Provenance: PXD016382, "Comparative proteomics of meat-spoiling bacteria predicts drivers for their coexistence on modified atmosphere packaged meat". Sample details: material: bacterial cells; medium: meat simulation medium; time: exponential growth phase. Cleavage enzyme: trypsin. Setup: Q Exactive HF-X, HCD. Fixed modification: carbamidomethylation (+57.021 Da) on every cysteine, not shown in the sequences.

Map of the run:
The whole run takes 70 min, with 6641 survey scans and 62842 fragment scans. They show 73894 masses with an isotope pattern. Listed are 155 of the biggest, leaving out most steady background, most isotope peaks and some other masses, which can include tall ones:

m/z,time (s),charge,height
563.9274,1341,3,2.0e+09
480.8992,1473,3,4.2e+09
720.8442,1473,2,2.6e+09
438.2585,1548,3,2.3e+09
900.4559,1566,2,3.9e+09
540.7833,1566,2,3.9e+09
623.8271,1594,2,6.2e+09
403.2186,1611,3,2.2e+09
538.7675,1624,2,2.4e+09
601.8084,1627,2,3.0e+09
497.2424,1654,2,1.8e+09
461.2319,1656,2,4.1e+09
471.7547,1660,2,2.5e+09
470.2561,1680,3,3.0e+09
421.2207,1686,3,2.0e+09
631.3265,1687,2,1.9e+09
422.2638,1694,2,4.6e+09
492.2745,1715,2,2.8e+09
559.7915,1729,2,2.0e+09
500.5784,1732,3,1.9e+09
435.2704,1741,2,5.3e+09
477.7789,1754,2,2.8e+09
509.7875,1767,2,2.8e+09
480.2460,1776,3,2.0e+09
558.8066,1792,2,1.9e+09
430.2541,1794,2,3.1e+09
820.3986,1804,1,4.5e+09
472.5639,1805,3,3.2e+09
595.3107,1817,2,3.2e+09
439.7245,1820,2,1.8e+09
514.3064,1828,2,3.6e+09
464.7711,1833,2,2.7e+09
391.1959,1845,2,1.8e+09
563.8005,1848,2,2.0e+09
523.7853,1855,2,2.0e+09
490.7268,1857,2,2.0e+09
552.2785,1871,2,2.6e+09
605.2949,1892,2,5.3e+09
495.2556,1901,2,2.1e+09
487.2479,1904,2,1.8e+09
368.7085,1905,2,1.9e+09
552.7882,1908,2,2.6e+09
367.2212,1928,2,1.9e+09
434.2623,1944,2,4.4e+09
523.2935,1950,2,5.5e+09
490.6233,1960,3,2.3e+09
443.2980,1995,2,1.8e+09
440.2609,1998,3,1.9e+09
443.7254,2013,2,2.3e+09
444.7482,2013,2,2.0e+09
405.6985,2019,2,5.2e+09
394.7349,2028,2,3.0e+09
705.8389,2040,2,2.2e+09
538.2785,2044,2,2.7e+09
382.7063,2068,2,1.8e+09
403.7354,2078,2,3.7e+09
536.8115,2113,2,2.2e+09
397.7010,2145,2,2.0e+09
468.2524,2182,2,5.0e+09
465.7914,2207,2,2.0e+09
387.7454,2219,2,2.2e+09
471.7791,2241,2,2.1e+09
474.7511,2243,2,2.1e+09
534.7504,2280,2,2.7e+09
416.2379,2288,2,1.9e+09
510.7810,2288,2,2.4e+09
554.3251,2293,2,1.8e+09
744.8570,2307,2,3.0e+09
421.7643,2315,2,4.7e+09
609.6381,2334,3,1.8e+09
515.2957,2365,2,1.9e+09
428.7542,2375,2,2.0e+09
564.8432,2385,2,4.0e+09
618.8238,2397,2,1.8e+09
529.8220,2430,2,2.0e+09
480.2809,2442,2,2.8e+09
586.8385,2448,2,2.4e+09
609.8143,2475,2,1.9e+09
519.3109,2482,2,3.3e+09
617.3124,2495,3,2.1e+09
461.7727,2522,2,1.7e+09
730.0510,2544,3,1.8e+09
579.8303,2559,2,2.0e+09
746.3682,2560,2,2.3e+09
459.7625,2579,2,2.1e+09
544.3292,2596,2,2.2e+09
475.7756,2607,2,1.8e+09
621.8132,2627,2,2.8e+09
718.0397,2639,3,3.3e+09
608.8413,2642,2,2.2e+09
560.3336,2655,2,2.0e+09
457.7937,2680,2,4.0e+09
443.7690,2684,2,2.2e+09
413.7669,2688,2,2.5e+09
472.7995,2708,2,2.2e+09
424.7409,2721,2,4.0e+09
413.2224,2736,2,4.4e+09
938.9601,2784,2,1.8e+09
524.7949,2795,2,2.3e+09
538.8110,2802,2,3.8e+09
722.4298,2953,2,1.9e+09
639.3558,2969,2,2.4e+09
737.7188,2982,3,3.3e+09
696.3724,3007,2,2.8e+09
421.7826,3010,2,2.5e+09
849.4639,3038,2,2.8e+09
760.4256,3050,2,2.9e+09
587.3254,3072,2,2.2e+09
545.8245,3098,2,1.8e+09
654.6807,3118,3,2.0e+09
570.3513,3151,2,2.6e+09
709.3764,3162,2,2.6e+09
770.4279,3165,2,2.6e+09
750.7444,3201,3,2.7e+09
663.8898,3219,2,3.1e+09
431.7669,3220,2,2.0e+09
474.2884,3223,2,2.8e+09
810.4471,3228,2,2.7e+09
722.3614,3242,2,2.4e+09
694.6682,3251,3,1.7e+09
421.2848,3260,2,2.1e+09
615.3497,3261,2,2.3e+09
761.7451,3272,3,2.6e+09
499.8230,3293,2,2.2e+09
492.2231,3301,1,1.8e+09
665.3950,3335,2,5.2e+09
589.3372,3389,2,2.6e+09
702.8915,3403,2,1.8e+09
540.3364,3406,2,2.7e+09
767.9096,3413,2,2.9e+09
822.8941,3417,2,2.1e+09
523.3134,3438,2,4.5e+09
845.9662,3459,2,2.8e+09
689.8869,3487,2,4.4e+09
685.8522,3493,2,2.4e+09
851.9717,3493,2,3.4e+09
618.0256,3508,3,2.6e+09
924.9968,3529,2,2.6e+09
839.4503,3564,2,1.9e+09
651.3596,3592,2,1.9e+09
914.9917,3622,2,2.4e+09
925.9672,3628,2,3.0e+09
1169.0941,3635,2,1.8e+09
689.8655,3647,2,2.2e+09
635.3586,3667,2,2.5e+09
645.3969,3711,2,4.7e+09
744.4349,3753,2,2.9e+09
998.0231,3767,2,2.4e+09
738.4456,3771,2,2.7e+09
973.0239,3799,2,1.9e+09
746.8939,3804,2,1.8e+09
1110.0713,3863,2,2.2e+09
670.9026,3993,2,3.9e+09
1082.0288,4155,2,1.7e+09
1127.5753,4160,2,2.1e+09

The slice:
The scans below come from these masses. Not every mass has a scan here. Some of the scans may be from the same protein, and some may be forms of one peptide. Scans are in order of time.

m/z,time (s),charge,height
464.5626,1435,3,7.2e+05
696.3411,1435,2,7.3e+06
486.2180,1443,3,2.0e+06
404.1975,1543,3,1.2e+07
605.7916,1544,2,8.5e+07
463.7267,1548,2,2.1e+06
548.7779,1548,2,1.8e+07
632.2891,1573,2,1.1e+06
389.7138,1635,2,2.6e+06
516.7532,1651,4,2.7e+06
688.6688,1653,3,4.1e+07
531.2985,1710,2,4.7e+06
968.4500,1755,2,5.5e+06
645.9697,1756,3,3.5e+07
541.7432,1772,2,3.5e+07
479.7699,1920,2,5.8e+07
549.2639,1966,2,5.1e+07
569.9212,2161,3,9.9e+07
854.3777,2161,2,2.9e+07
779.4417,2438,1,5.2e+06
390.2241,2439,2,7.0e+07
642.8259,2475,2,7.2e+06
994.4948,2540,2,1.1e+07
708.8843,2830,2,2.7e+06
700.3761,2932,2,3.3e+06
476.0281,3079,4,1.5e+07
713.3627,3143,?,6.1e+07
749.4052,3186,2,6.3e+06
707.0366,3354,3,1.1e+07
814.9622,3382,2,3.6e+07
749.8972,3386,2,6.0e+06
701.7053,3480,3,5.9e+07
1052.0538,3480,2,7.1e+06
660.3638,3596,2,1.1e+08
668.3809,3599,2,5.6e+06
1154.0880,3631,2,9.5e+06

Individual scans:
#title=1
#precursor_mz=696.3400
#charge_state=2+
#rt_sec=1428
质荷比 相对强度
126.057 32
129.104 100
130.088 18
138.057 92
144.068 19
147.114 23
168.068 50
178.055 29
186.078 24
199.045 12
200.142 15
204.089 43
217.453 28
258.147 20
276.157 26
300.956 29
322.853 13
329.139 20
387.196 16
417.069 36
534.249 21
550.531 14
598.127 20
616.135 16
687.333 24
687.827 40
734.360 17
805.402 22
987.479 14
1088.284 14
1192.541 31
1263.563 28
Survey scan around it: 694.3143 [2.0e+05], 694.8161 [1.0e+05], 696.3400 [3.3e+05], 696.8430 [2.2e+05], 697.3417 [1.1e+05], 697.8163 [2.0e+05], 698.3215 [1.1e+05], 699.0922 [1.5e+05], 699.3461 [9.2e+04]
Explained peaks: 129.104 = y(1)-H2O, 130.088 = y(1)-NH3, 147.114 = y(1), 200.142 = b(2), 258.147 = y(2)-H2O, 276.157 = y(2), 387.196 = y(3)-H2O, 534.249 = y(4), 687.333 = parent-H2O++, 687.827 = parent-NH3++, 734.360 = y(6), 805.402 = y(7), 987.479 = b(9), 1192.541 = y(10), 1263.563 = y(11)
Putative IDs:
- KAEEEATVEEEK - 99%
From: ATP-dependent zinc metalloprotease FtsH (ftsH, A0AAW9K6C1)

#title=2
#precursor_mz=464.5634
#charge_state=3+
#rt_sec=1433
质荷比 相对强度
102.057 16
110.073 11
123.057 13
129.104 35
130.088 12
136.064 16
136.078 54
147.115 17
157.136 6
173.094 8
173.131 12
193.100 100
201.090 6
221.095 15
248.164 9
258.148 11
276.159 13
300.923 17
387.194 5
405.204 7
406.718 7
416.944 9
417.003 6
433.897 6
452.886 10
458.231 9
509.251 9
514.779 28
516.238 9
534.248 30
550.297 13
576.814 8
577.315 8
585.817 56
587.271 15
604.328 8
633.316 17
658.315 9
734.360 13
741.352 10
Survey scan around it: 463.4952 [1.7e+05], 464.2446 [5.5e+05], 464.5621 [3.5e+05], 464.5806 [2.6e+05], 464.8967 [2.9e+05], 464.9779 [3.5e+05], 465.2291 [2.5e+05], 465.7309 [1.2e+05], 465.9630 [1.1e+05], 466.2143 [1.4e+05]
The same neutral mass as scan 1, in a different charge state and at about the same time. Recurring here: scan 1's y(1), y(2), y(4) and y(6).
Explained peaks: 102.057 = Imm-E, 129.104 = y(1)-H2O, 130.088 = y(1)-NH3, 147.115 = y(1), 258.148 = y(2)-H2O, 276.159 = y(2), 387.194 = y(3)-H2O, 405.204 = y(3), 458.231 = b(4), 516.238 = y(4)-H2O, 534.248 = y(4), 587.271 = b(5), 633.316 = y(5), 658.315 = b(6), 734.360 = y(6), 741.352 = b(7)-H2O
Putative IDs:
- KAEEEATVEEEK - 99%
From: ATP-dependent zinc metalloprotease FtsH (ftsH, A0AAW9K6C1)

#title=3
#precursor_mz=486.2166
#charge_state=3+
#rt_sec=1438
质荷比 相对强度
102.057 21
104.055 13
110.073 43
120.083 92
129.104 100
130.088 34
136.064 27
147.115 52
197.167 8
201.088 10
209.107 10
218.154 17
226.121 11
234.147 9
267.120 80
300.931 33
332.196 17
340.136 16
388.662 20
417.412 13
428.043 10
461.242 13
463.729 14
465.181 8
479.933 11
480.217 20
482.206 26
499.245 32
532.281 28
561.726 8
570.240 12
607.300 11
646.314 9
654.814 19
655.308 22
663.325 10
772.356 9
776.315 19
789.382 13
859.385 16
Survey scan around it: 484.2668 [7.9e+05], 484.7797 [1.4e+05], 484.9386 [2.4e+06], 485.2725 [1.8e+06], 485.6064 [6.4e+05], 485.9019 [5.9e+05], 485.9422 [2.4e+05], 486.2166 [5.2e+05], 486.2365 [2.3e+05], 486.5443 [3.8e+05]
Explained peaks: none made
Putative IDs: no peptide assigned

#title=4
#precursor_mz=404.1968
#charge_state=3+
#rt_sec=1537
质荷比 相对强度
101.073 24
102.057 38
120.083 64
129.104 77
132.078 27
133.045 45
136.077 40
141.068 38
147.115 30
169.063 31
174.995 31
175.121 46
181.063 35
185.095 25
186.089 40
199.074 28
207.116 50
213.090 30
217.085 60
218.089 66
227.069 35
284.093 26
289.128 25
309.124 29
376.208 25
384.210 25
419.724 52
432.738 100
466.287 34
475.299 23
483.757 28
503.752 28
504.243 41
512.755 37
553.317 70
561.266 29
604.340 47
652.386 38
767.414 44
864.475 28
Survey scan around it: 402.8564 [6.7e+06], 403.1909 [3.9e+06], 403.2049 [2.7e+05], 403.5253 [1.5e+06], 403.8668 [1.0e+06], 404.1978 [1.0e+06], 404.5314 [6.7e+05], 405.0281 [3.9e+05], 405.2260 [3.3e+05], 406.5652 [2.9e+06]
Explained peaks: 102.057 = a(1), 120.083 = Imm-F, 129.104 = y(1)-H2O, 147.115 = y(1), 217.085 = a(2), 227.069 = b(2)-H2O, 284.093 = b(3)-H2O, 376.208 = y(6)++, 419.724 = y(7)++, 475.299 = y(4), 483.757 = y(9)++, 604.340 = y(5)
Putative IDs:
- EDGASFEEAKK - 99%
From: ATP-dependent zinc metalloprotease FtsH (ftsH, A0AAW9K6C1)

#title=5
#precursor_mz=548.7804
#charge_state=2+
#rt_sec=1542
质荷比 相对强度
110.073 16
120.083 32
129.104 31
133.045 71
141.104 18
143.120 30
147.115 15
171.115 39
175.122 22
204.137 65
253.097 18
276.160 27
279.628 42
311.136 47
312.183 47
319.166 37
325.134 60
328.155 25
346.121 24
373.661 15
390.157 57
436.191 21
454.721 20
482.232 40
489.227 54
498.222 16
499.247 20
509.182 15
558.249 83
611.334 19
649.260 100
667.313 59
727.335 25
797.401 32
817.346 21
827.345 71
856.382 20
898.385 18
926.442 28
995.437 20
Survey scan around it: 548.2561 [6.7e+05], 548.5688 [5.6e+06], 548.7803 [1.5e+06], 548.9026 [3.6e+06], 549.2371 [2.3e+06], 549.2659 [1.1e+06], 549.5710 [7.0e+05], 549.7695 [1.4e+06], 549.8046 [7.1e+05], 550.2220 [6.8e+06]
Explained peaks: 110.073 = Imm-H, 143.120 = a(2), 171.115 = b(2), 175.122 = y(1), 312.183 = y(2), 454.721 = y(8)-H2O++, 499.247 = y(9)++, 611.334 = y(5), 797.401 = y(7), 926.442 = y(8)
Putative IDs:
- VAEGEALDHR - 99%
From: L-lactate dehydrogenase (RAK27_01340, A0AAW9JLM7)

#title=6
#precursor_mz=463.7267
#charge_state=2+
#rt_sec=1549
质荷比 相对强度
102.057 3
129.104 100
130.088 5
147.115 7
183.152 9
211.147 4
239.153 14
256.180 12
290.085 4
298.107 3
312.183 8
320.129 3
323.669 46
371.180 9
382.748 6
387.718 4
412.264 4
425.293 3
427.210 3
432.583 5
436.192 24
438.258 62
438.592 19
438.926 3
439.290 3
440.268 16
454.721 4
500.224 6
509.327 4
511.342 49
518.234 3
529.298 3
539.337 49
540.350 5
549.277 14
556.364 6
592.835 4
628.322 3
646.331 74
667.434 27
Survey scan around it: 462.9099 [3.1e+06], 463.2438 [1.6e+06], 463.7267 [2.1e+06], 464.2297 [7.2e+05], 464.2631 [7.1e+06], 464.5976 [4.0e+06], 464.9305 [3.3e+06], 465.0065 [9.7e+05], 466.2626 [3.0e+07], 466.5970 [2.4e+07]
Explained peaks: none made
Putative IDs: none found

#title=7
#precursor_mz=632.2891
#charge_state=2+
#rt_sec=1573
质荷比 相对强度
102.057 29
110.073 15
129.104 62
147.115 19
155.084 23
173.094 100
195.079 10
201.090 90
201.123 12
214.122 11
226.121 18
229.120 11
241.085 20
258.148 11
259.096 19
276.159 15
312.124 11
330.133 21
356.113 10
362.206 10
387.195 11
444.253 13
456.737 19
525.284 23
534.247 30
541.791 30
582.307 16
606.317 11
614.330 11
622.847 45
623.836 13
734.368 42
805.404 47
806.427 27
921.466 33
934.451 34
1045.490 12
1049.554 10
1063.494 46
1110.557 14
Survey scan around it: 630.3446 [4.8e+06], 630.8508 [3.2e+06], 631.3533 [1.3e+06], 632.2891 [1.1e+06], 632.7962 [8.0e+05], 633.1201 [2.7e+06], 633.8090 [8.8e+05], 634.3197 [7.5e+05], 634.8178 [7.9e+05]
Relative to scan 1, this peptide measures about 128.10 Da lighter. The peaks in common include scan 1's y(1), y(2), y(4), y(6) and y(7).
Explained peaks: 102.057 = Imm-E, 129.104 = y(1)-H2O, 147.115 = y(1), 173.094 = a(2), 201.090 = b(2), 229.120 = int VE, 241.085 = int EE-H2O, 258.148 = y(2)-H2O, 259.096 = int EE, 276.159 = y(2), 312.124 = b(3)-H2O, 330.133 = b(3), 387.195 = y(3)-H2O, 534.247 = y(4), 734.368 = y(6), 805.404 = y(7), 934.451 = y(8), 1045.490 = y(9)-H2O, 1063.494 = y(9)
Putative IDs:
- AEEEATVEEEK - 99%
From: ATP-dependent zinc metalloprotease FtsH (ftsH, A0AAW9K6C1)

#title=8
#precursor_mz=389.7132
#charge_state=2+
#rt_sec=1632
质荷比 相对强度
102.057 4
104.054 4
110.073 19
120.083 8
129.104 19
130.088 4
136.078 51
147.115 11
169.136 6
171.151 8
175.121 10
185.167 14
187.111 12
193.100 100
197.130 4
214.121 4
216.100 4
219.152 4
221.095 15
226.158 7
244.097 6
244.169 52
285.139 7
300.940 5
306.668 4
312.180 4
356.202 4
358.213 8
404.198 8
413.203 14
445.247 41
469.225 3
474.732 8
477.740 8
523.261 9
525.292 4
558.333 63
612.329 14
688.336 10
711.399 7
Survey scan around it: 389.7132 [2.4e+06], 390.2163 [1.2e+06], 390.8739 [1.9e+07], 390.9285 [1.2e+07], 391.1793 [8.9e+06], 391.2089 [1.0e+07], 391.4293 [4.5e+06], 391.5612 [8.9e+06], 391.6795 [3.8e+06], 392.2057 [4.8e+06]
Explained peaks: 129.104 = y(1)-H2O, 130.088 = y(1)-NH3, 136.078 = Imm-Y, 147.115 = y(1), 193.100 = a(2), 214.121 = y(4)-H2O++, 221.095 = b(2), 226.158 = y(2)-H2O, 244.169 = y(2), 358.213 = y(3), 445.247 = y(4), 558.333 = y(5)
Putative IDs:
- GYISNPK - 99%
From: 33 kDa chaperonin (hslO, A0AAW9K0G2)

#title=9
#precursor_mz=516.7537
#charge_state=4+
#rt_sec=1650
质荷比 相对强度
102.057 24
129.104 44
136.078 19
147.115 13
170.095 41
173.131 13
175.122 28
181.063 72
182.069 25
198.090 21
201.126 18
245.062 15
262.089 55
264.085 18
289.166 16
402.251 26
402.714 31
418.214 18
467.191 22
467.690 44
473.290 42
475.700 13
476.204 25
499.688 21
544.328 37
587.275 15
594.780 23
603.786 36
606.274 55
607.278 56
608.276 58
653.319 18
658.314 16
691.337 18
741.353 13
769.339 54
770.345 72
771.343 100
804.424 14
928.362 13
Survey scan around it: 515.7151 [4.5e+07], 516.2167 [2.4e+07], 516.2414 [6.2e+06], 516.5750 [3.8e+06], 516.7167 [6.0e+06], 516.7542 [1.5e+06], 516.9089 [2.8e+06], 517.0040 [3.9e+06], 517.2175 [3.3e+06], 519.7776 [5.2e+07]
Relative to scan 2, the neutral mass is about 672.32 Da heavier. The peaks in common include scan 2's b(5), b(6) and y(1).
Explained peaks: 102.057 = Imm-E, 129.104 = y(1)-H2O, 147.115 = y(1), 587.275 = b(5), 594.780 = y(11)-H2O++, 603.786 = y(11)++, 653.319 = y(12)++, 658.314 = b(6), 691.337 = y(7), 741.353 = b(7)-H2O
Putative IDs:
- KAEEEATVEEEKGAEEASK - 90%
From: ATP-dependent zinc metalloprotease FtsH (ftsH, A0AAW9K6C1)

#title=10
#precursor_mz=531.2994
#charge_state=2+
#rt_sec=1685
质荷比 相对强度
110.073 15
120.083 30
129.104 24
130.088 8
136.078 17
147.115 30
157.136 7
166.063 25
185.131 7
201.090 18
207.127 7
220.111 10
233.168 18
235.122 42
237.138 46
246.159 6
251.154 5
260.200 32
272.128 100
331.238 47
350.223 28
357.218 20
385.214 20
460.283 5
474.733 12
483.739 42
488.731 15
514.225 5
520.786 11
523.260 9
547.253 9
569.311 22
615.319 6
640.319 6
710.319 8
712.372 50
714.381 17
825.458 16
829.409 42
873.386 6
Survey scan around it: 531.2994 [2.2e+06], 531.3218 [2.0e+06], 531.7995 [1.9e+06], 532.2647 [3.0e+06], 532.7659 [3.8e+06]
Explained peaks: 110.073 = Imm-H, 129.104 = y(1)-H2O, 130.088 = y(1)-NH3, 147.115 = y(1), 237.138 = b(2), 350.223 = b(3), 615.319 = y(6), 712.372 = y(7), 825.458 = y(8)
Putative IDs:
- VHLPPNEAGK - 90%
From: 33 kDa chaperonin (hslO, A0AAW9K0G2)

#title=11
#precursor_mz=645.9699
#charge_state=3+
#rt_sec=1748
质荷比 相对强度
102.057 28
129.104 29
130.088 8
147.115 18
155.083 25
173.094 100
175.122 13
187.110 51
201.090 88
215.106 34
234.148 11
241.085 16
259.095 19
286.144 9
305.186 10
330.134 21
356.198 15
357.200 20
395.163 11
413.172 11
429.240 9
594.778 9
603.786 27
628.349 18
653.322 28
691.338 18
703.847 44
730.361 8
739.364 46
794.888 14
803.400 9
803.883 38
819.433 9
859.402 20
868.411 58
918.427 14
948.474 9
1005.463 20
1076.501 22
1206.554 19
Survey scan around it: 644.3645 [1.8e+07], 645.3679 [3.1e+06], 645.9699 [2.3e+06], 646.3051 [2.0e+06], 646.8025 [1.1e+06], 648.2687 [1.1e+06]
Against scan 9, this peptide measures about 128.10 Da lighter. Shared peaks include scan 9's y(1), y(7), y(11)++ and y(12)++.
Explained peaks: 102.057 = Imm-E, 129.104 = y(1)-H2O, 130.088 = y(1)-NH3, 147.115 = y(1), 173.094 = a(2), 201.090 = b(2), 234.148 = y(2), 241.085 = int EE-H2O, 259.095 = int EE, 305.186 = y(3), 330.134 = b(3), 594.778 = y(11)-H2O++, 603.786 = y(11)++, 653.322 = y(12)++, 691.338 = y(7), 703.847 = y(13)++, 730.361 = y(14)-H2O++, 739.364 = y(14)++, 794.888 = y(15)-H2O++, 803.883 = y(15)++, 819.433 = y(8), 859.402 = y(16)-H2O++, 868.411 = y(16)++, 948.474 = y(9)
Putative IDs:
- AEEEATVEEEKGAEEASK - 99%
From: ATP-dependent zinc metalloprotease FtsH (ftsH, A0AAW9K6C1)

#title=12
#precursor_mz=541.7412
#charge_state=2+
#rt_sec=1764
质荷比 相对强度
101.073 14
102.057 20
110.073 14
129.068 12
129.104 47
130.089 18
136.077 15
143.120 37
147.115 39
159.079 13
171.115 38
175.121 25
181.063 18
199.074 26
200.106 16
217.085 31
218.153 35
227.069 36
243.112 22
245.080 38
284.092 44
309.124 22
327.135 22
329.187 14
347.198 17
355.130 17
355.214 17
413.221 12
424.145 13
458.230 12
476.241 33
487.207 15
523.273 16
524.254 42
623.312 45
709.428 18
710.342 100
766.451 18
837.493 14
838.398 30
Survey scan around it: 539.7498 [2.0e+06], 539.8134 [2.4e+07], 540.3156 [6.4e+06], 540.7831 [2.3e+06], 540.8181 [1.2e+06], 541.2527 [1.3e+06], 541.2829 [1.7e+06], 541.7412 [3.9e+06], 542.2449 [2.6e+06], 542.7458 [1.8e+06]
Compared with scan 4, the neutral mass is about 128.10 Da lighter. Recurring here: scan 4's y(1). Moved by the same mass: scan 4's y(4) to 347.198 (y(3) here), y(5) to 476.241 (y(4) here).
Explained peaks: 101.073 = int GA-CO, 102.057 = a(1), 129.068 = int GA, 129.104 = y(1)-H2O, 130.089 = y(1)-NH3, 147.115 = y(1), 159.079 = int AS, 217.085 = a(2), 218.153 = y(2), 227.069 = b(2)-H2O, 245.080 = b(2), 284.092 = b(3)-H2O, 329.187 = y(3)-H2O, 347.198 = y(3), 355.130 = b(4)-H2O, 458.230 = y(4)-H2O, 476.241 = y(4), 623.312 = y(5), 710.342 = y(6), 838.398 = y(8)
Putative IDs:
- EDGASFEEAK - 99%
From: ATP-dependent zinc metalloprotease FtsH (ftsH, A0AAW9K6C1)

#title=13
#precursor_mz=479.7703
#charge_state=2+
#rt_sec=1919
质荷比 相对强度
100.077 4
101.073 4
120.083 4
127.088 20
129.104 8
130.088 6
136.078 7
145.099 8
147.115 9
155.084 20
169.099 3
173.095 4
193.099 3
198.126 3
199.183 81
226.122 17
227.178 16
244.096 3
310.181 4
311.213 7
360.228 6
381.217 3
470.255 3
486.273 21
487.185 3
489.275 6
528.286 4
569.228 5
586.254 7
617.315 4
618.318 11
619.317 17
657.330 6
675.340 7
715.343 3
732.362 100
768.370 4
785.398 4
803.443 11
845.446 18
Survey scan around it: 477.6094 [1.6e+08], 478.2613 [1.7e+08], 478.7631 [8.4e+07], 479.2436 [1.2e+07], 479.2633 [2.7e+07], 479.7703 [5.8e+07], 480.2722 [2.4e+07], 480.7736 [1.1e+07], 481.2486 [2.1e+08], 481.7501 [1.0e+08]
Explained peaks: 129.104 = y(1)-H2O, 130.088 = y(1)-NH3, 147.115 = y(1), 199.183 = a(2), 227.178 = b(2), 244.096 = int EN, 360.228 = y(3), 489.275 = y(4), 618.318 = y(5), 657.330 = y(6)-H2O, 675.340 = y(6), 732.362 = y(7), 845.446 = y(8)
Putative IDs:
- LLGGEENVK - 99%
From: 33 kDa chaperonin (hslO, A0AAW9K0G2)

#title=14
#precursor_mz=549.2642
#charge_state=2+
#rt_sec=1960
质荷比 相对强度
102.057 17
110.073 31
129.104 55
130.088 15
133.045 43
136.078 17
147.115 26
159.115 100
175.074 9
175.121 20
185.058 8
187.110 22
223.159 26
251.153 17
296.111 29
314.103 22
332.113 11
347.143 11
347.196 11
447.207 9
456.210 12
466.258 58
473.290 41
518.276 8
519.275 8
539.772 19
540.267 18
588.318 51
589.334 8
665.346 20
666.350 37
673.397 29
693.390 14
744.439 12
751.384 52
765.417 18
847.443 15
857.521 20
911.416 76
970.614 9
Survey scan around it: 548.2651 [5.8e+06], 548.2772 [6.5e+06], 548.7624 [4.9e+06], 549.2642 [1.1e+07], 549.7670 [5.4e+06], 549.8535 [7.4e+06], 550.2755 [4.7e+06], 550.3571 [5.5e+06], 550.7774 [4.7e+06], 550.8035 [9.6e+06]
Explained peaks: 133.045 = Imm-C(cam), 136.078 = Imm-Y, 159.115 = a(2), 175.121 = y(1), 187.110 = b(2), 347.143 = b(3), 447.207 = y(7)-H2O++, 456.210 = y(7)++, 473.290 = y(4), 588.318 = y(5), 751.384 = y(6), 911.416 = y(7)
Putative IDs:
- SVCYDGQIR - 99%
From: 33 kDa chaperonin (hslO, A0AAW9K0G2)

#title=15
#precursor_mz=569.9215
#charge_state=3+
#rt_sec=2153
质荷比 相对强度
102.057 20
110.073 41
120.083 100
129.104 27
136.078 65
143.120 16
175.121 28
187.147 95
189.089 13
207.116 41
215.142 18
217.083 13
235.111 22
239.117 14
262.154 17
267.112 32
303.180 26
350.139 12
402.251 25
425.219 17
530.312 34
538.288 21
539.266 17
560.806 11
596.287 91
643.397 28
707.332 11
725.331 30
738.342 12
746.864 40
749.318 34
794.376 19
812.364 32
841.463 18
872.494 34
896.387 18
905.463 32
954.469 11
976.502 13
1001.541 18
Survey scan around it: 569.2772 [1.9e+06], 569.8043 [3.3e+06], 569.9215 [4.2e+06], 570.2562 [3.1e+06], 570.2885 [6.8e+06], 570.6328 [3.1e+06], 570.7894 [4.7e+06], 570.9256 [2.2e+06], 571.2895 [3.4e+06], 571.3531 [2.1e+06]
Explained peaks: 102.057 = Imm-E, 120.083 = Imm-F, 136.078 = Imm-Y, 175.121 = y(1), 262.154 = y(2), 425.219 = y(3), 539.266 = y(4), 596.287 = y(5), 725.331 = y(6), 749.318 = b(7), 812.364 = y(7), 896.387 = b(8)
Putative IDs:
- KFDDEGGFSEGNYSR - 99%
From: LysM peptidoglycan-binding domain-containing protein (RAK27_17495, A0AAW9KE95)
Probable second peptide in the scan: YADM[+15.9949]LQVGAR/2 at m/z 570.28, with 235.111 = b(2), 303.180 = y(3), 350.139 = b(3), 402.251 = y(4), 530.312 = y(5), 643.397 = y(6), 905.463 = y(8), 976.502 = y(9)

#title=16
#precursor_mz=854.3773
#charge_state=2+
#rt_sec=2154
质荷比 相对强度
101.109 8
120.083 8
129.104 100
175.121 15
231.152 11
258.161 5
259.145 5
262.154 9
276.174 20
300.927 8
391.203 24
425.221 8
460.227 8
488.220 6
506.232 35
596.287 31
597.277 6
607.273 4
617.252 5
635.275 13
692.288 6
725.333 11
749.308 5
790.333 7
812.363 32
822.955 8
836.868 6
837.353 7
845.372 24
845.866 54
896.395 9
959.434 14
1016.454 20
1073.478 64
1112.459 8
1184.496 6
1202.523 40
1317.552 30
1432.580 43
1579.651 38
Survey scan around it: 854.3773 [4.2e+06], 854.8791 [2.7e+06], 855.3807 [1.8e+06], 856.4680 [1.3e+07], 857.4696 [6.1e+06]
The same neutral mass as scan 15, at another charge and at about the same time. Recurring here: that scan's b(8), y(1), y(2), y(3), y(5), y(6) and y(7).
Explained peaks: 101.109 = a(1), 120.083 = Imm-F, 175.121 = y(1), 258.161 = b(2)-H2O, 259.145 = b(2)-NH3, 262.154 = y(2), 276.174 = b(2), 391.203 = b(3), 425.221 = y(3), 488.220 = b(4)-H2O, 506.232 = b(4), 596.287 = y(5), 635.275 = b(5), 725.333 = y(6), 790.333 = y(14)++, 812.363 = y(7), 845.372 = parent-H2O++, 845.866 = parent-NH3++, 896.395 = b(8), 959.434 = y(8), 1016.454 = y(9), 1073.478 = y(10), 1112.459 = b(10), 1202.523 = y(11), 1317.552 = y(12), 1432.580 = y(13), 1579.651 = y(14)
Putative IDs:
- KFDDEGGFSEGNYSR - 99%
From: LysM peptidoglycan-binding domain-containing protein (RAK27_17495, A0AAW9KE95)

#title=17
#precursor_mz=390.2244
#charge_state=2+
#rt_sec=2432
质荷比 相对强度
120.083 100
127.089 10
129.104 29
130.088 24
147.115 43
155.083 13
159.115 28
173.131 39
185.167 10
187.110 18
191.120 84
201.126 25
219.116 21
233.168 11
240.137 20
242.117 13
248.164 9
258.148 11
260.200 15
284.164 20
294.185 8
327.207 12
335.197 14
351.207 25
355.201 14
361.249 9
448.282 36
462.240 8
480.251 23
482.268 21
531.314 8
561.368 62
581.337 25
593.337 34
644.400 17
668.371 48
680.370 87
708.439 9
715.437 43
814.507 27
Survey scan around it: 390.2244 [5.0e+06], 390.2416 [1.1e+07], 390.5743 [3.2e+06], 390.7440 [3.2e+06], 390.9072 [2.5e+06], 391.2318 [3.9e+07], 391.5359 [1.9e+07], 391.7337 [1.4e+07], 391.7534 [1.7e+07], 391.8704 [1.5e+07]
Explained peaks: 120.083 = Imm-F, 129.104 = y(1)-H2O, 130.088 = y(1)-NH3, 147.115 = y(1), 159.115 = a(2), 187.110 = b(2), 294.185 = y(2), 351.207 = y(3), 462.240 = y(4)-H2O, 480.251 = y(4), 593.337 = y(5), 680.370 = y(6)
Putative IDs:
- VSIEGFK - 99%
From: L-lactate dehydrogenase (RAK27_01340, A0AAW9JLM7)
Probable second peptide in the scan: AFISTIK/2 at m/z 390.24, with 219.116 = b(2), 260.200 = y(2), 361.249 = y(3), 448.282 = y(4), 561.368 = y(5), 708.439 = y(6)

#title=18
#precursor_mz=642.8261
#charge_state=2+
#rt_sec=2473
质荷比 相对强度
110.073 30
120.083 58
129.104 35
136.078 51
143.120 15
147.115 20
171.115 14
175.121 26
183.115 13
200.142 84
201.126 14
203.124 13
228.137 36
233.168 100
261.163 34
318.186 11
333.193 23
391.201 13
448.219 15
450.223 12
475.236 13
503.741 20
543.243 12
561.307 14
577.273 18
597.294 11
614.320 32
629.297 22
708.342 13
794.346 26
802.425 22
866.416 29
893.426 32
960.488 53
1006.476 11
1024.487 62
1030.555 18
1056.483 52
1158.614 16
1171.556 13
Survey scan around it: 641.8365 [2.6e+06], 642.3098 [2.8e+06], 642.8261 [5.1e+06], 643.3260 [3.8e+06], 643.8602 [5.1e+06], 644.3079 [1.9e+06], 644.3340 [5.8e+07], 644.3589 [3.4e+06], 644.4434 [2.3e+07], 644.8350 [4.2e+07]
Explained peaks: 120.083 = Imm-F, 175.121 = y(1), 233.168 = a(2), 261.163 = b(2), 318.186 = b(3), 333.193 = y(3), 448.219 = y(4), 503.741 = y(10)-H2O++, 561.307 = y(5), 577.273 = y(11)-H2O++, 708.342 = y(6), 866.416 = y(8), 960.488 = y(10)-CH4SO, 1006.476 = y(10)-H2O, 1024.487 = y(10), 1171.556 = y(11)
Putative IDs:
- IFGTGTM[+15.9949]LDSAR - 99%
From: L-lactate dehydrogenase (RAK27_01340, A0AAW9JLM7)

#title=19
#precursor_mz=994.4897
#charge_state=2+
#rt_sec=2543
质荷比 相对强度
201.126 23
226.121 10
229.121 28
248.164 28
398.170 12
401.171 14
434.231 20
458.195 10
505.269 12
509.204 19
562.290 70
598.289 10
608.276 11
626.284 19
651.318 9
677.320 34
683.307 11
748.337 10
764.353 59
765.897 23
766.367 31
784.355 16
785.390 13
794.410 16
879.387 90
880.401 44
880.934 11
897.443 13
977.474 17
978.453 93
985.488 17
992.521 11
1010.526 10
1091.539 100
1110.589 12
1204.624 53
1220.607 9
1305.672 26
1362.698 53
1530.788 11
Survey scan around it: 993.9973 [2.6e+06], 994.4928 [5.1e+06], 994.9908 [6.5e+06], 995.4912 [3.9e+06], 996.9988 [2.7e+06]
Explained peaks: 201.126 = a(2), 226.121 = int GPA, 229.121 = b(2), 248.164 = y(2), 401.171 = b(4), 434.231 = y(4), 458.195 = b(5), 505.269 = y(5), 562.290 = y(6), 598.289 = a(7), 608.276 = b(7)-H2O, 626.284 = b(7), 677.320 = y(7), 683.307 = b(8), 764.353 = y(8), 765.897 = y(16)++, 784.355 = b(9), 794.410 = y(17)++, 879.387 = y(9), 897.443 = b(10), 978.453 = y(10), 985.488 = parent-H2O++, 992.521 = b(11)-H2O, 1010.526 = b(11), 1091.539 = y(11), 1204.624 = y(12), 1305.672 = y(13), 1362.698 = y(14), 1530.788 = y(16)
Putative IDs:
- VEGDGPAGTIIVDSN[+0.9840]GAGETK - 99%
From: 33 kDa chaperonin (hslO, A0AAW9K0G2)

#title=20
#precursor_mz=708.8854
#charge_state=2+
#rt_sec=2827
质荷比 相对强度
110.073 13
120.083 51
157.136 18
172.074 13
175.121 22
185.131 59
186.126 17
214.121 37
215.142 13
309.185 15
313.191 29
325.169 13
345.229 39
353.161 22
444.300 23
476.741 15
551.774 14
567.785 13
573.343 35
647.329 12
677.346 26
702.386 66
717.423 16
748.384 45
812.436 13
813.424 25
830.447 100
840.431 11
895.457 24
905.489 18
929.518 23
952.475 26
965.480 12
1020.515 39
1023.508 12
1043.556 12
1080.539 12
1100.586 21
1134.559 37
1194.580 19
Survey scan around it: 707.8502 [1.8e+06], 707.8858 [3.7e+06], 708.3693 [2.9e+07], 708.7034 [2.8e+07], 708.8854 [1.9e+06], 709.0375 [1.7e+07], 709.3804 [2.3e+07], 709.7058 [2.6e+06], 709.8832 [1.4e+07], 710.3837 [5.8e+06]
Explained peaks: 157.136 = a(2), 185.131 = b(2), 717.423 = y(6), 830.447 = y(7)-H2O, 905.489 = y(8)
Putative IDs:
- IAVNNGMTLDQIK - 90%
From: LysM peptidoglycan-binding domain-containing protein (RAK27_17495, A0AAW9KE95)

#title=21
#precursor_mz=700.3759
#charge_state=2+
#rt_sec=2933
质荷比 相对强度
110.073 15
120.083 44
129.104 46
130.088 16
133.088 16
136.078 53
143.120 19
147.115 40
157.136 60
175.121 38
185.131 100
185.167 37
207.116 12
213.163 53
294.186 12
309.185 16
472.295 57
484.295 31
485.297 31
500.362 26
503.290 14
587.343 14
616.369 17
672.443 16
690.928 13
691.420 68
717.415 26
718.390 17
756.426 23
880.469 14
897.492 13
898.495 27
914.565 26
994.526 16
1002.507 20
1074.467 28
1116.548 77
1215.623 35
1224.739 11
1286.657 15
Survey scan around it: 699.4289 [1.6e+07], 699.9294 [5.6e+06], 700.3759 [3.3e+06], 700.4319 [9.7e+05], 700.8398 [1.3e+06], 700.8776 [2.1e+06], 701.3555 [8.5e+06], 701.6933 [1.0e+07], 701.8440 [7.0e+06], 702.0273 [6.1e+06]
Explained peaks: 129.104 = y(1)-H2O, 130.088 = y(1)-NH3, 147.115 = y(1), 157.136 = a(2), 185.131 = b(2), 503.290 = y(4), 616.369 = y(5), 1002.507 = y(9), 1116.548 = y(10), 1215.623 = y(11), 1286.657 = y(12)
Putative IDs:
- IAVNN[-17.0265]GMTLDQIK - 60%
- IAVN[-17.0265]NGMTLDQIK - 10%
Too few site-determining ions to place the modification firmly.
From: LysM peptidoglycan-binding domain-containing protein (RAK27_17495, A0AAW9KE95), if the peptide is right

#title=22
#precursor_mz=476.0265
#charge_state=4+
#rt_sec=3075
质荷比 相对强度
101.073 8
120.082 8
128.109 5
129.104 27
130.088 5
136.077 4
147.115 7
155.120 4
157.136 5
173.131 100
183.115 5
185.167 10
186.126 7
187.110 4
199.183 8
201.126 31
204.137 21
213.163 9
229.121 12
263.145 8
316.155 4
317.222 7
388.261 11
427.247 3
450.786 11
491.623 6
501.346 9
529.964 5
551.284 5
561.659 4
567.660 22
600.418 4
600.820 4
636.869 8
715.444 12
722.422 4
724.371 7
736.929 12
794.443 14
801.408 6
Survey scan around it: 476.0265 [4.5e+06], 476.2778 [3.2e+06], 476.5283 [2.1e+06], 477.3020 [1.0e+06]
Explained peaks: none made
Putative IDs: unassigned

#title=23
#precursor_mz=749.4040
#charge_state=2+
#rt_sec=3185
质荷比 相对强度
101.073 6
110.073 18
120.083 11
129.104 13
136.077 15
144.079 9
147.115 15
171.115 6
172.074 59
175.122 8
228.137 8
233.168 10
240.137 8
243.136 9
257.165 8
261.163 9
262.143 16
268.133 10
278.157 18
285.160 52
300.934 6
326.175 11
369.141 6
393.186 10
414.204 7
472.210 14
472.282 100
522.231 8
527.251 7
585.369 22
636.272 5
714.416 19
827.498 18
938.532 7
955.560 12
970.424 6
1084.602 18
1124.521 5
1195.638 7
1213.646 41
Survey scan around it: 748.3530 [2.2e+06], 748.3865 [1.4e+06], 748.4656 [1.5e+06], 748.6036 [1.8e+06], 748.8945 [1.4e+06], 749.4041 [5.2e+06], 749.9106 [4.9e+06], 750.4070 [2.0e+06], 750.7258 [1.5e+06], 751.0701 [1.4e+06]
Explained peaks: 101.073 = Imm-Q, 129.104 = y(1)-H2O, 144.079 = a(2), 147.115 = y(1), 171.115 = int GI, 172.074 = b(2), 243.136 = int IE, 257.165 = a(3), 262.143 = y(2), 268.133 = b(3)-NH3, 285.160 = b(3), 326.175 = int PLD, 414.204 = b(4), 472.282 = y(4), 585.369 = y(5), 714.416 = y(6), 827.498 = y(7), 938.532 = y(8)-NH3, 955.560 = y(8), 1084.602 = y(9), 1195.638 = y(10)-H2O, 1213.646 = y(10)
Putative IDs:
- NGIEEQLELPLDK - 99%
From: L-lactate dehydrogenase (RAK27_01340, A0AAW9JLM7)

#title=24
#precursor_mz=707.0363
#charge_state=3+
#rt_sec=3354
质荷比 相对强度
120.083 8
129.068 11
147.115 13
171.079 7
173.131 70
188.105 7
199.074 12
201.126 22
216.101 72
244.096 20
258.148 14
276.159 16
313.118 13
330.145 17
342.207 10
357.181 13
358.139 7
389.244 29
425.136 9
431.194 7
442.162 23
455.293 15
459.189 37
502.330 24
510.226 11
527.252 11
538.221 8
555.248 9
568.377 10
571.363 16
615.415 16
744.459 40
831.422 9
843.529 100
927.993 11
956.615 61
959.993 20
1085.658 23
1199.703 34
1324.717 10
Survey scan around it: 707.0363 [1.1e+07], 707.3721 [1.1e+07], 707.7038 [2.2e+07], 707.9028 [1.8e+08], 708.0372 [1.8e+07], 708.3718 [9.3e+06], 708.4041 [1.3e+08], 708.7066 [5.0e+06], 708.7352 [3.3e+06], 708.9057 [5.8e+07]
Explained peaks: 120.083 = Imm-F, 173.131 = a(2), 201.126 = b(2), 571.363 = y(5), 831.422 = y(15)++, 959.993 = y(18)++
Putative IDs:
- SISGIM[+15.9949]MGEHGLTAFPVLSR - 35%
- SISGIMM[+15.9949]GEHGLTAFPVLSR - 25%
Too few site-determining ions to place the modification firmly.
From: L-lactate dehydrogenase (RAK27_01340, A0AAW9JLM7), if the peptide is right

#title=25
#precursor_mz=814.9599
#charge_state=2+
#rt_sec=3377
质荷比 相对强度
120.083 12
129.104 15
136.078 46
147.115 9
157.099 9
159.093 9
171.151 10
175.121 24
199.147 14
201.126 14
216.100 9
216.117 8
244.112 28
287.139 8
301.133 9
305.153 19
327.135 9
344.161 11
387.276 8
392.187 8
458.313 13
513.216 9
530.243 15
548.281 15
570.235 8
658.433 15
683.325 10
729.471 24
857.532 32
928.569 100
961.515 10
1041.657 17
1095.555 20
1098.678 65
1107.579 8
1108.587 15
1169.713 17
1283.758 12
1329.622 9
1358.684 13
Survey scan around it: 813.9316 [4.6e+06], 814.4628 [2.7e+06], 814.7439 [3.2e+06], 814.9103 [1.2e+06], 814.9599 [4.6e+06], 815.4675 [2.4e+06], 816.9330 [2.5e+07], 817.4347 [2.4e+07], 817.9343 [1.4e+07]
Explained peaks: 159.093 = Imm-W, 175.121 = y(1), 201.126 = int TV, 216.100 = int TN, 216.117 = a(2), 244.112 = b(2), 287.139 = int TNA, 344.161 = int TNAG, 387.276 = y(3), 458.313 = y(4), 513.216 = b(5)-NH3, 530.243 = b(5), 570.235 = b(6)-NH3, 658.433 = y(6), 683.325 = b(7)-NH3, 729.471 = y(7), 857.532 = y(8), 928.569 = y(9), 1041.657 = y(10), 1098.678 = y(11), 1169.713 = y(12), 1283.758 = y(13)
Putative IDs:
- GWTNAGIAQATVALVR isolated at M+1 - 99%
From: L-lactate dehydrogenase (RAK27_01340, A0AAW9JLM7)

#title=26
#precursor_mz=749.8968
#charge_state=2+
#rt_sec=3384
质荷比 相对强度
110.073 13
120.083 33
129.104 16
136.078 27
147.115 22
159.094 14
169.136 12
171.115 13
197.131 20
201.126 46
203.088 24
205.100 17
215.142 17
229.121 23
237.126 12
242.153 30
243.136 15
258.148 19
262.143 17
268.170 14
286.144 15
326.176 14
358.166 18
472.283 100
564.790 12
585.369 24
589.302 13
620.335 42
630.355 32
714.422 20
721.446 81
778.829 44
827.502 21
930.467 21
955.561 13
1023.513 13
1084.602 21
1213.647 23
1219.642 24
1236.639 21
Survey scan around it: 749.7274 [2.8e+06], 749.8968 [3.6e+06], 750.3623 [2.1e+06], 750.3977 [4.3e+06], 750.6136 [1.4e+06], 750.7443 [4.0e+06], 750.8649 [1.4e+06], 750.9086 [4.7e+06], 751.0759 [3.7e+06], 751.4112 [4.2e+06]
Against scan 23, this peptide measures about 0.99 Da heavier. Recurring here: scan 23's y(1), y(2), y(4), y(5), y(7), y(8), y(9) and y(10). Moved by the same mass: scan 23's b(3) to 286.144.
Explained peaks: 129.104 = y(1)-H2O, 147.115 = y(1), 258.148 = a(3), 262.143 = y(2), 286.144 = b(3), 326.176 = int PLD, 472.283 = y(4), 585.369 = y(5), 827.502 = y(7), 955.561 = y(8), 1084.602 = y(9), 1213.647 = y(10), 1219.642 = b(11)-H2O
Putative IDs:
- N[+0.9840]GIEEQLELPLDK - 95%
From: L-lactate dehydrogenase (RAK27_01340, A0AAW9JLM7)

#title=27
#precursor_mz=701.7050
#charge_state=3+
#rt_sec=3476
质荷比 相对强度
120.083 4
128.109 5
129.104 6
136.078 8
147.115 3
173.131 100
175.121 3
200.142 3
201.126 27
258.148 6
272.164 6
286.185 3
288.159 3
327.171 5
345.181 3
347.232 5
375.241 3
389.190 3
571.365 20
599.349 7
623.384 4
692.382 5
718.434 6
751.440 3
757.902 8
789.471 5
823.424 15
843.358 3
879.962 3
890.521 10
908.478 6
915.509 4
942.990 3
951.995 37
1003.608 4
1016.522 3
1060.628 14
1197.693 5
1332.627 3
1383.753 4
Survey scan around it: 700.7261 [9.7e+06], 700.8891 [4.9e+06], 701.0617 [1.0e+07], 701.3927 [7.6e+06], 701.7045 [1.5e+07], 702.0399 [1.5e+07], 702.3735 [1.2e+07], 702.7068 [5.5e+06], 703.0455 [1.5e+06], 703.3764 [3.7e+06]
Explained peaks: 120.083 = Imm-F, 173.131 = a(2), 175.121 = y(1), 201.126 = b(2), 258.148 = int ISG, 272.164 = int GLT, 286.185 = y(5)++, 288.159 = b(3), 327.171 = b(4)-H2O, 345.181 = b(4), 375.241 = y(3), 389.190 = int SGIM, 571.365 = y(5), 599.349 = y(11)++, 692.382 = y(13)++, 718.434 = y(6), 757.902 = y(14)++, 789.471 = y(7), 823.424 = y(15)++, 879.962 = y(16)++, 890.521 = y(8), 908.478 = y(17)++, 942.990 = y(18)-H2O++, 951.995 = y(18)++, 1003.608 = y(9), 1060.628 = y(10), 1197.693 = y(11), 1383.753 = y(13)
Putative IDs:
- SISGIMMGEHGLTAFPVLSR - 99%
From: L-lactate dehydrogenase (RAK27_01340, A0AAW9JLM7)

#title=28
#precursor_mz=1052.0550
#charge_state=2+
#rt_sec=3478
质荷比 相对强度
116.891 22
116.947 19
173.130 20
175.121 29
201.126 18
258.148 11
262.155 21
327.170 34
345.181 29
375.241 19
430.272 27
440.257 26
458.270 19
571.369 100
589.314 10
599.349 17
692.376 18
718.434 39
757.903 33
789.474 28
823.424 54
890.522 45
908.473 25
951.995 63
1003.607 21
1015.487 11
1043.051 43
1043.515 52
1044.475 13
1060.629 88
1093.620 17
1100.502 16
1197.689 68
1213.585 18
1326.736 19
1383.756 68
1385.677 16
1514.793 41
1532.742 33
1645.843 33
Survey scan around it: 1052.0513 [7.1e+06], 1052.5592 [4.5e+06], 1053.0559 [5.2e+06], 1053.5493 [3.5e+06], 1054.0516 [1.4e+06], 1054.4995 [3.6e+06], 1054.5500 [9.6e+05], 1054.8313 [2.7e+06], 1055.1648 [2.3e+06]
Same neutral mass as scan 27, at another charge and at about the same time. The peaks in common include scan 27's y(11), y(11)++, y(13), y(13)++, y(14)++, y(15)++, y(17)++ and y(18)++.
Explained peaks: 173.130 = a(2), 175.121 = y(1), 201.126 = b(2), 258.148 = int ISG, 262.155 = y(2), 327.170 = b(4)-H2O, 345.181 = b(4), 375.241 = y(3), 430.272 = a(5), 440.257 = b(5)-H2O, 458.270 = b(5), 571.369 = y(5), 589.314 = b(6), 599.349 = y(11)++, 692.376 = y(13)++, 718.434 = y(6), 757.903 = y(14)++, 789.474 = y(7), 823.424 = y(15)++, 890.522 = y(8), 908.473 = y(17)++, 951.995 = y(18)++, 1003.607 = y(9), 1043.051 = parent-H2O++, 1060.629 = y(10), 1100.502 = b(11), 1197.689 = y(11), 1213.585 = b(12), 1326.736 = y(12), 1383.756 = y(13), 1385.677 = b(14), 1514.793 = y(14), 1532.742 = b(15), 1645.843 = y(15)
Putative IDs:
- SISGIMMGEHGLTAFPVLSR - 99%
From: L-lactate dehydrogenase (RAK27_01340, A0AAW9JLM7)

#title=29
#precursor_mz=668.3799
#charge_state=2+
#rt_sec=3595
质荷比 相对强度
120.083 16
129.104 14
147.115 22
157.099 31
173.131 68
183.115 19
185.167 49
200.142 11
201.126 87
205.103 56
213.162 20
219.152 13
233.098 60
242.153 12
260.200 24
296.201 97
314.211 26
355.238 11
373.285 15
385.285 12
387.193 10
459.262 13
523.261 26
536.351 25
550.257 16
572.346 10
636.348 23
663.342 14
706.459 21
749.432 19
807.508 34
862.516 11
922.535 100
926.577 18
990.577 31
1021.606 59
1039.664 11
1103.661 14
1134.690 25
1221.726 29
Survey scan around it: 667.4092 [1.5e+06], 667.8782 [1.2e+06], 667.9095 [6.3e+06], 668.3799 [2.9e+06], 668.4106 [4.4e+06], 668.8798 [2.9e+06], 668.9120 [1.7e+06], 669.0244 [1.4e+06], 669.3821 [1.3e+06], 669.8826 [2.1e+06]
Explained peaks: 129.104 = y(1)-H2O, 147.115 = y(1), 205.103 = a(2), 233.098 = b(2), 242.153 = int IGA, 355.238 = int IGAL, 459.262 = y(5)-CH4SO, 523.261 = y(5), 572.346 = y(6)-CH4SO, 636.348 = y(6), 749.432 = y(7), 862.516 = y(8), 926.577 = y(10)-CH4SO, 990.577 = y(10), 1039.664 = y(11)-CH4SO, 1103.661 = y(11)
Putative IDs:
- TMIGALLLGATM[+15.9949]K - 99%
From: 33 kDa chaperonin (hslO, A0AAW9K0G2)
Probable second peptide in the scan: ISLVDTGIYILK/2 at m/z 667.91, with 201.126 = b(2), 260.200 = y(2), 314.211 = b(3), 373.285 = y(3), 536.351 = y(4), 706.459 = y(6), 807.508 = y(7), 922.535 = y(8), 1021.606 = y(9), 1134.690 = y(10), 1221.726 = y(11)

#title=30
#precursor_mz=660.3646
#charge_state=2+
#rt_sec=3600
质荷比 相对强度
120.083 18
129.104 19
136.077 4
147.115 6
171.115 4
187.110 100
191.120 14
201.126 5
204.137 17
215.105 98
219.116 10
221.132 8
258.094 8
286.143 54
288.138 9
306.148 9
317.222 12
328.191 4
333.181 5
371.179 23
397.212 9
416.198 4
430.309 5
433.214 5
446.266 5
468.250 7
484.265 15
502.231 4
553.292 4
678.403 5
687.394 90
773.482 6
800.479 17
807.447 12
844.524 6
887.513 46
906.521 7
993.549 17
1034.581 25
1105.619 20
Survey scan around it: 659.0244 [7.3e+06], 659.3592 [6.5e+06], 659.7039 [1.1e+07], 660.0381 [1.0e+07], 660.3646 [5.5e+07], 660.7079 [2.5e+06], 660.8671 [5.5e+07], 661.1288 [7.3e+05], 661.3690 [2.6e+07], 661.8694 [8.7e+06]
Explained peaks: 120.083 = Imm-F, 129.104 = y(1)-H2O, 147.115 = y(1), 171.115 = int VA, 187.110 = a(2), 191.120 = int AF-CO, 201.126 = int SL, 204.137 = y(2), 215.105 = b(2), 219.116 = int AF, 258.094 = int PC, 286.143 = b(3), 288.138 = int AFS-H2O, 306.148 = int AFS, 317.222 = y(3), 371.179 = int LPC, 430.309 = y(4), 433.214 = b(4), 484.265 = int LPCI, 502.231 = b(5)-H2O, 687.394 = y(6), 800.479 = y(7), 887.513 = y(8), 1034.581 = y(9), 1105.619 = y(10)
Putative IDs:
- DVAFSLPCIIGK - 99%
From: L-lactate dehydrogenase (RAK27_01340, A0AAW9JLM7)

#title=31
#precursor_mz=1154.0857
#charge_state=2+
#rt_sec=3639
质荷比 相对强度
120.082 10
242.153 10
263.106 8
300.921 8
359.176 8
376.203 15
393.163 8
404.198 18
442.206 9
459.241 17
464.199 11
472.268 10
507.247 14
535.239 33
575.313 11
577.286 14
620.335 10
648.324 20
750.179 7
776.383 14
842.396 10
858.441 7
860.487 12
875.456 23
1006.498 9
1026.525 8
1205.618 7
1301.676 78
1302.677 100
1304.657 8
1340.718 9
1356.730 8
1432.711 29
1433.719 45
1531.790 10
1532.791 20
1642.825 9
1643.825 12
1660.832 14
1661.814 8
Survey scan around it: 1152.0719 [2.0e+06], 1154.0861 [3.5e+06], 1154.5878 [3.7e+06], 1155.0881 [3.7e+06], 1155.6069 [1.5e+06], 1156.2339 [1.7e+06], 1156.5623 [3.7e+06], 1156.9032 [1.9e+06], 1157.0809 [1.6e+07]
Explained peaks: 120.082 = Imm-F, 242.153 = int IQ, 376.203 = a(5), 393.163 = int GGFM, 404.198 = b(5), 472.268 = int MIQV, 507.247 = a(6), 535.239 = b(6), 575.313 = y(5), 620.335 = a(7), 648.324 = b(7), 776.383 = b(8), 860.487 = y(8), 875.456 = b(9), 1006.498 = b(10), 1301.676 = y(13), 1302.677 = y(13) isotope, 1432.711 = y(14), 1433.719 = y(14) isotope, 1531.790 = y(15), 1642.825 = y(16)-NH3, 1643.825 = y(16)-NH3 isotope
Putative IDs:
- AAGGFMIQVMPGATDATLDAIEK - 90%
From: 33 kDa chaperonin (hslO, A0AAW9K0G2)

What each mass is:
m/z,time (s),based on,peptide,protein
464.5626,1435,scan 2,KAEEEATVEEEK,ftsH
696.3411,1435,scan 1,KAEEEATVEEEK,ftsH
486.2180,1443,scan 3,unassigned,-
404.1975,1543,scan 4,EDGASFEEAKK,ftsH
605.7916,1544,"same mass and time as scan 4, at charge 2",EDGASFEEAKK,ftsH
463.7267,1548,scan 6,unassigned,-
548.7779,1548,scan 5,VAEGEALDHR,L-lactate dehydrogenase (A0AAW9JLM7)
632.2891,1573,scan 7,AEEEATVEEEK,ftsH
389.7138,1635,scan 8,GYISNPK,hslO
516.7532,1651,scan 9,KAEEEATVEEEKGAEEASK,ftsH
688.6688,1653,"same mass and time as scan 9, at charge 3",KAEEEATVEEEKGAEEASK,ftsH
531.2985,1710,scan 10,VHLPPNEAGK,hslO
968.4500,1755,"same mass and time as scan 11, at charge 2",AEEEATVEEEKGAEEASK,ftsH
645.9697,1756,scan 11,AEEEATVEEEKGAEEASK,ftsH
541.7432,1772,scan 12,EDGASFEEAK,ftsH
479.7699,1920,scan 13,LLGGEENVK,hslO
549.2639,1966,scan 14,SVCYDGQIR,hslO
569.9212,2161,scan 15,KFDDEGGFSEGNYSR,LysM peptidoglycan-binding domain-containing protein (A0AAW9KE95)
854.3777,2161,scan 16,KFDDEGGFSEGNYSR,LysM peptidoglycan-binding domain-containing protein (A0AAW9KE95)
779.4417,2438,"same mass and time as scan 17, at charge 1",VSIEGFK,L-lactate dehydrogenase (A0AAW9JLM7)
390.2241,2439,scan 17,VSIEGFK,L-lactate dehydrogenase (A0AAW9JLM7)
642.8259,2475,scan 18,IFGTGTM[+15.9949]LDSAR,L-lactate dehydrogenase (A0AAW9JLM7)
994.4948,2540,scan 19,VEGDGPAGTIIVDSN[+0.9840]GAGETK,hslO
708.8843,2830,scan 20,IAVNNGMTLDQIK,LysM peptidoglycan-binding domain-containing protein (A0AAW9KE95)
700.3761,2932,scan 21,IAVNN[-17.0265]GMTLDQIK (uncertain),"LysM peptidoglycan-binding domain-containing protein (A0AAW9KE95), if the peptide is right"
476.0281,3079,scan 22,unassigned,-
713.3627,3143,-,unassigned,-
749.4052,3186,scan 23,NGIEEQLELPLDK,L-lactate dehydrogenase (A0AAW9JLM7)
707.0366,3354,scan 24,SISGIM[+15.9949]MGEHGLTAFPVLSR (only a guess),"L-lactate dehydrogenase (A0AAW9JLM7), if the peptide is right"
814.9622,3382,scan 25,GWTNAGIAQATVALVR isolated at M+1,L-lactate dehydrogenase (A0AAW9JLM7)
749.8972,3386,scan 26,N[+0.9840]GIEEQLELPLDK,L-lactate dehydrogenase (A0AAW9JLM7)
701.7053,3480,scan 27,SISGIMMGEHGLTAFPVLSR,L-lactate dehydrogenase (A0AAW9JLM7)
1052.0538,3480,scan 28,SISGIMMGEHGLTAFPVLSR,L-lactate dehydrogenase (A0AAW9JLM7)
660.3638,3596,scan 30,DVAFSLPCIIGK,L-lactate dehydrogenase (A0AAW9JLM7)
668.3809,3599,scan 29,TMIGALLLGATM[+15.9949]K,hslO
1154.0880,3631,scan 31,AAGGFMIQVMPGATDATLDAIEK,hslO

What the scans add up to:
- Scans 1, 2, 4, 7, 9, 11 and 12: 6 peptides of ATP-dependent zinc metalloprotease FtsH (ftsH, A0AAW9K6C1). These scans cover residues 648-658 and 680-698 of its 711 residues.
- Scans 5, 17, 18, 23, 25, 26, 27, 28 and 30: 7 peptides of L-lactate dehydrogenase (RAK27_01340, A0AAW9JLM7). These scans cover residues 40-49, 147-158, 173-199, 232-247 and 272-296 of its 318 residues. Scan 24 may belong here too.
- Scans 8, 10, 13, 14, 19, 29 and 31: 7 peptides of 33 kDa chaperonin (hslO, A0AAW9K0G2). These scans cover residues 8-16, 46-58, 67-104, 172-194 and 219-227 of its 295 residues.
- Scans 15, 16 and 20: 2 peptides of LysM peptidoglycan-binding domain-containing protein (RAK27_17495, A0AAW9KE95). These scans cover residues 18-32 and 162-174 of its 193 residues. Scan 21 may belong here too.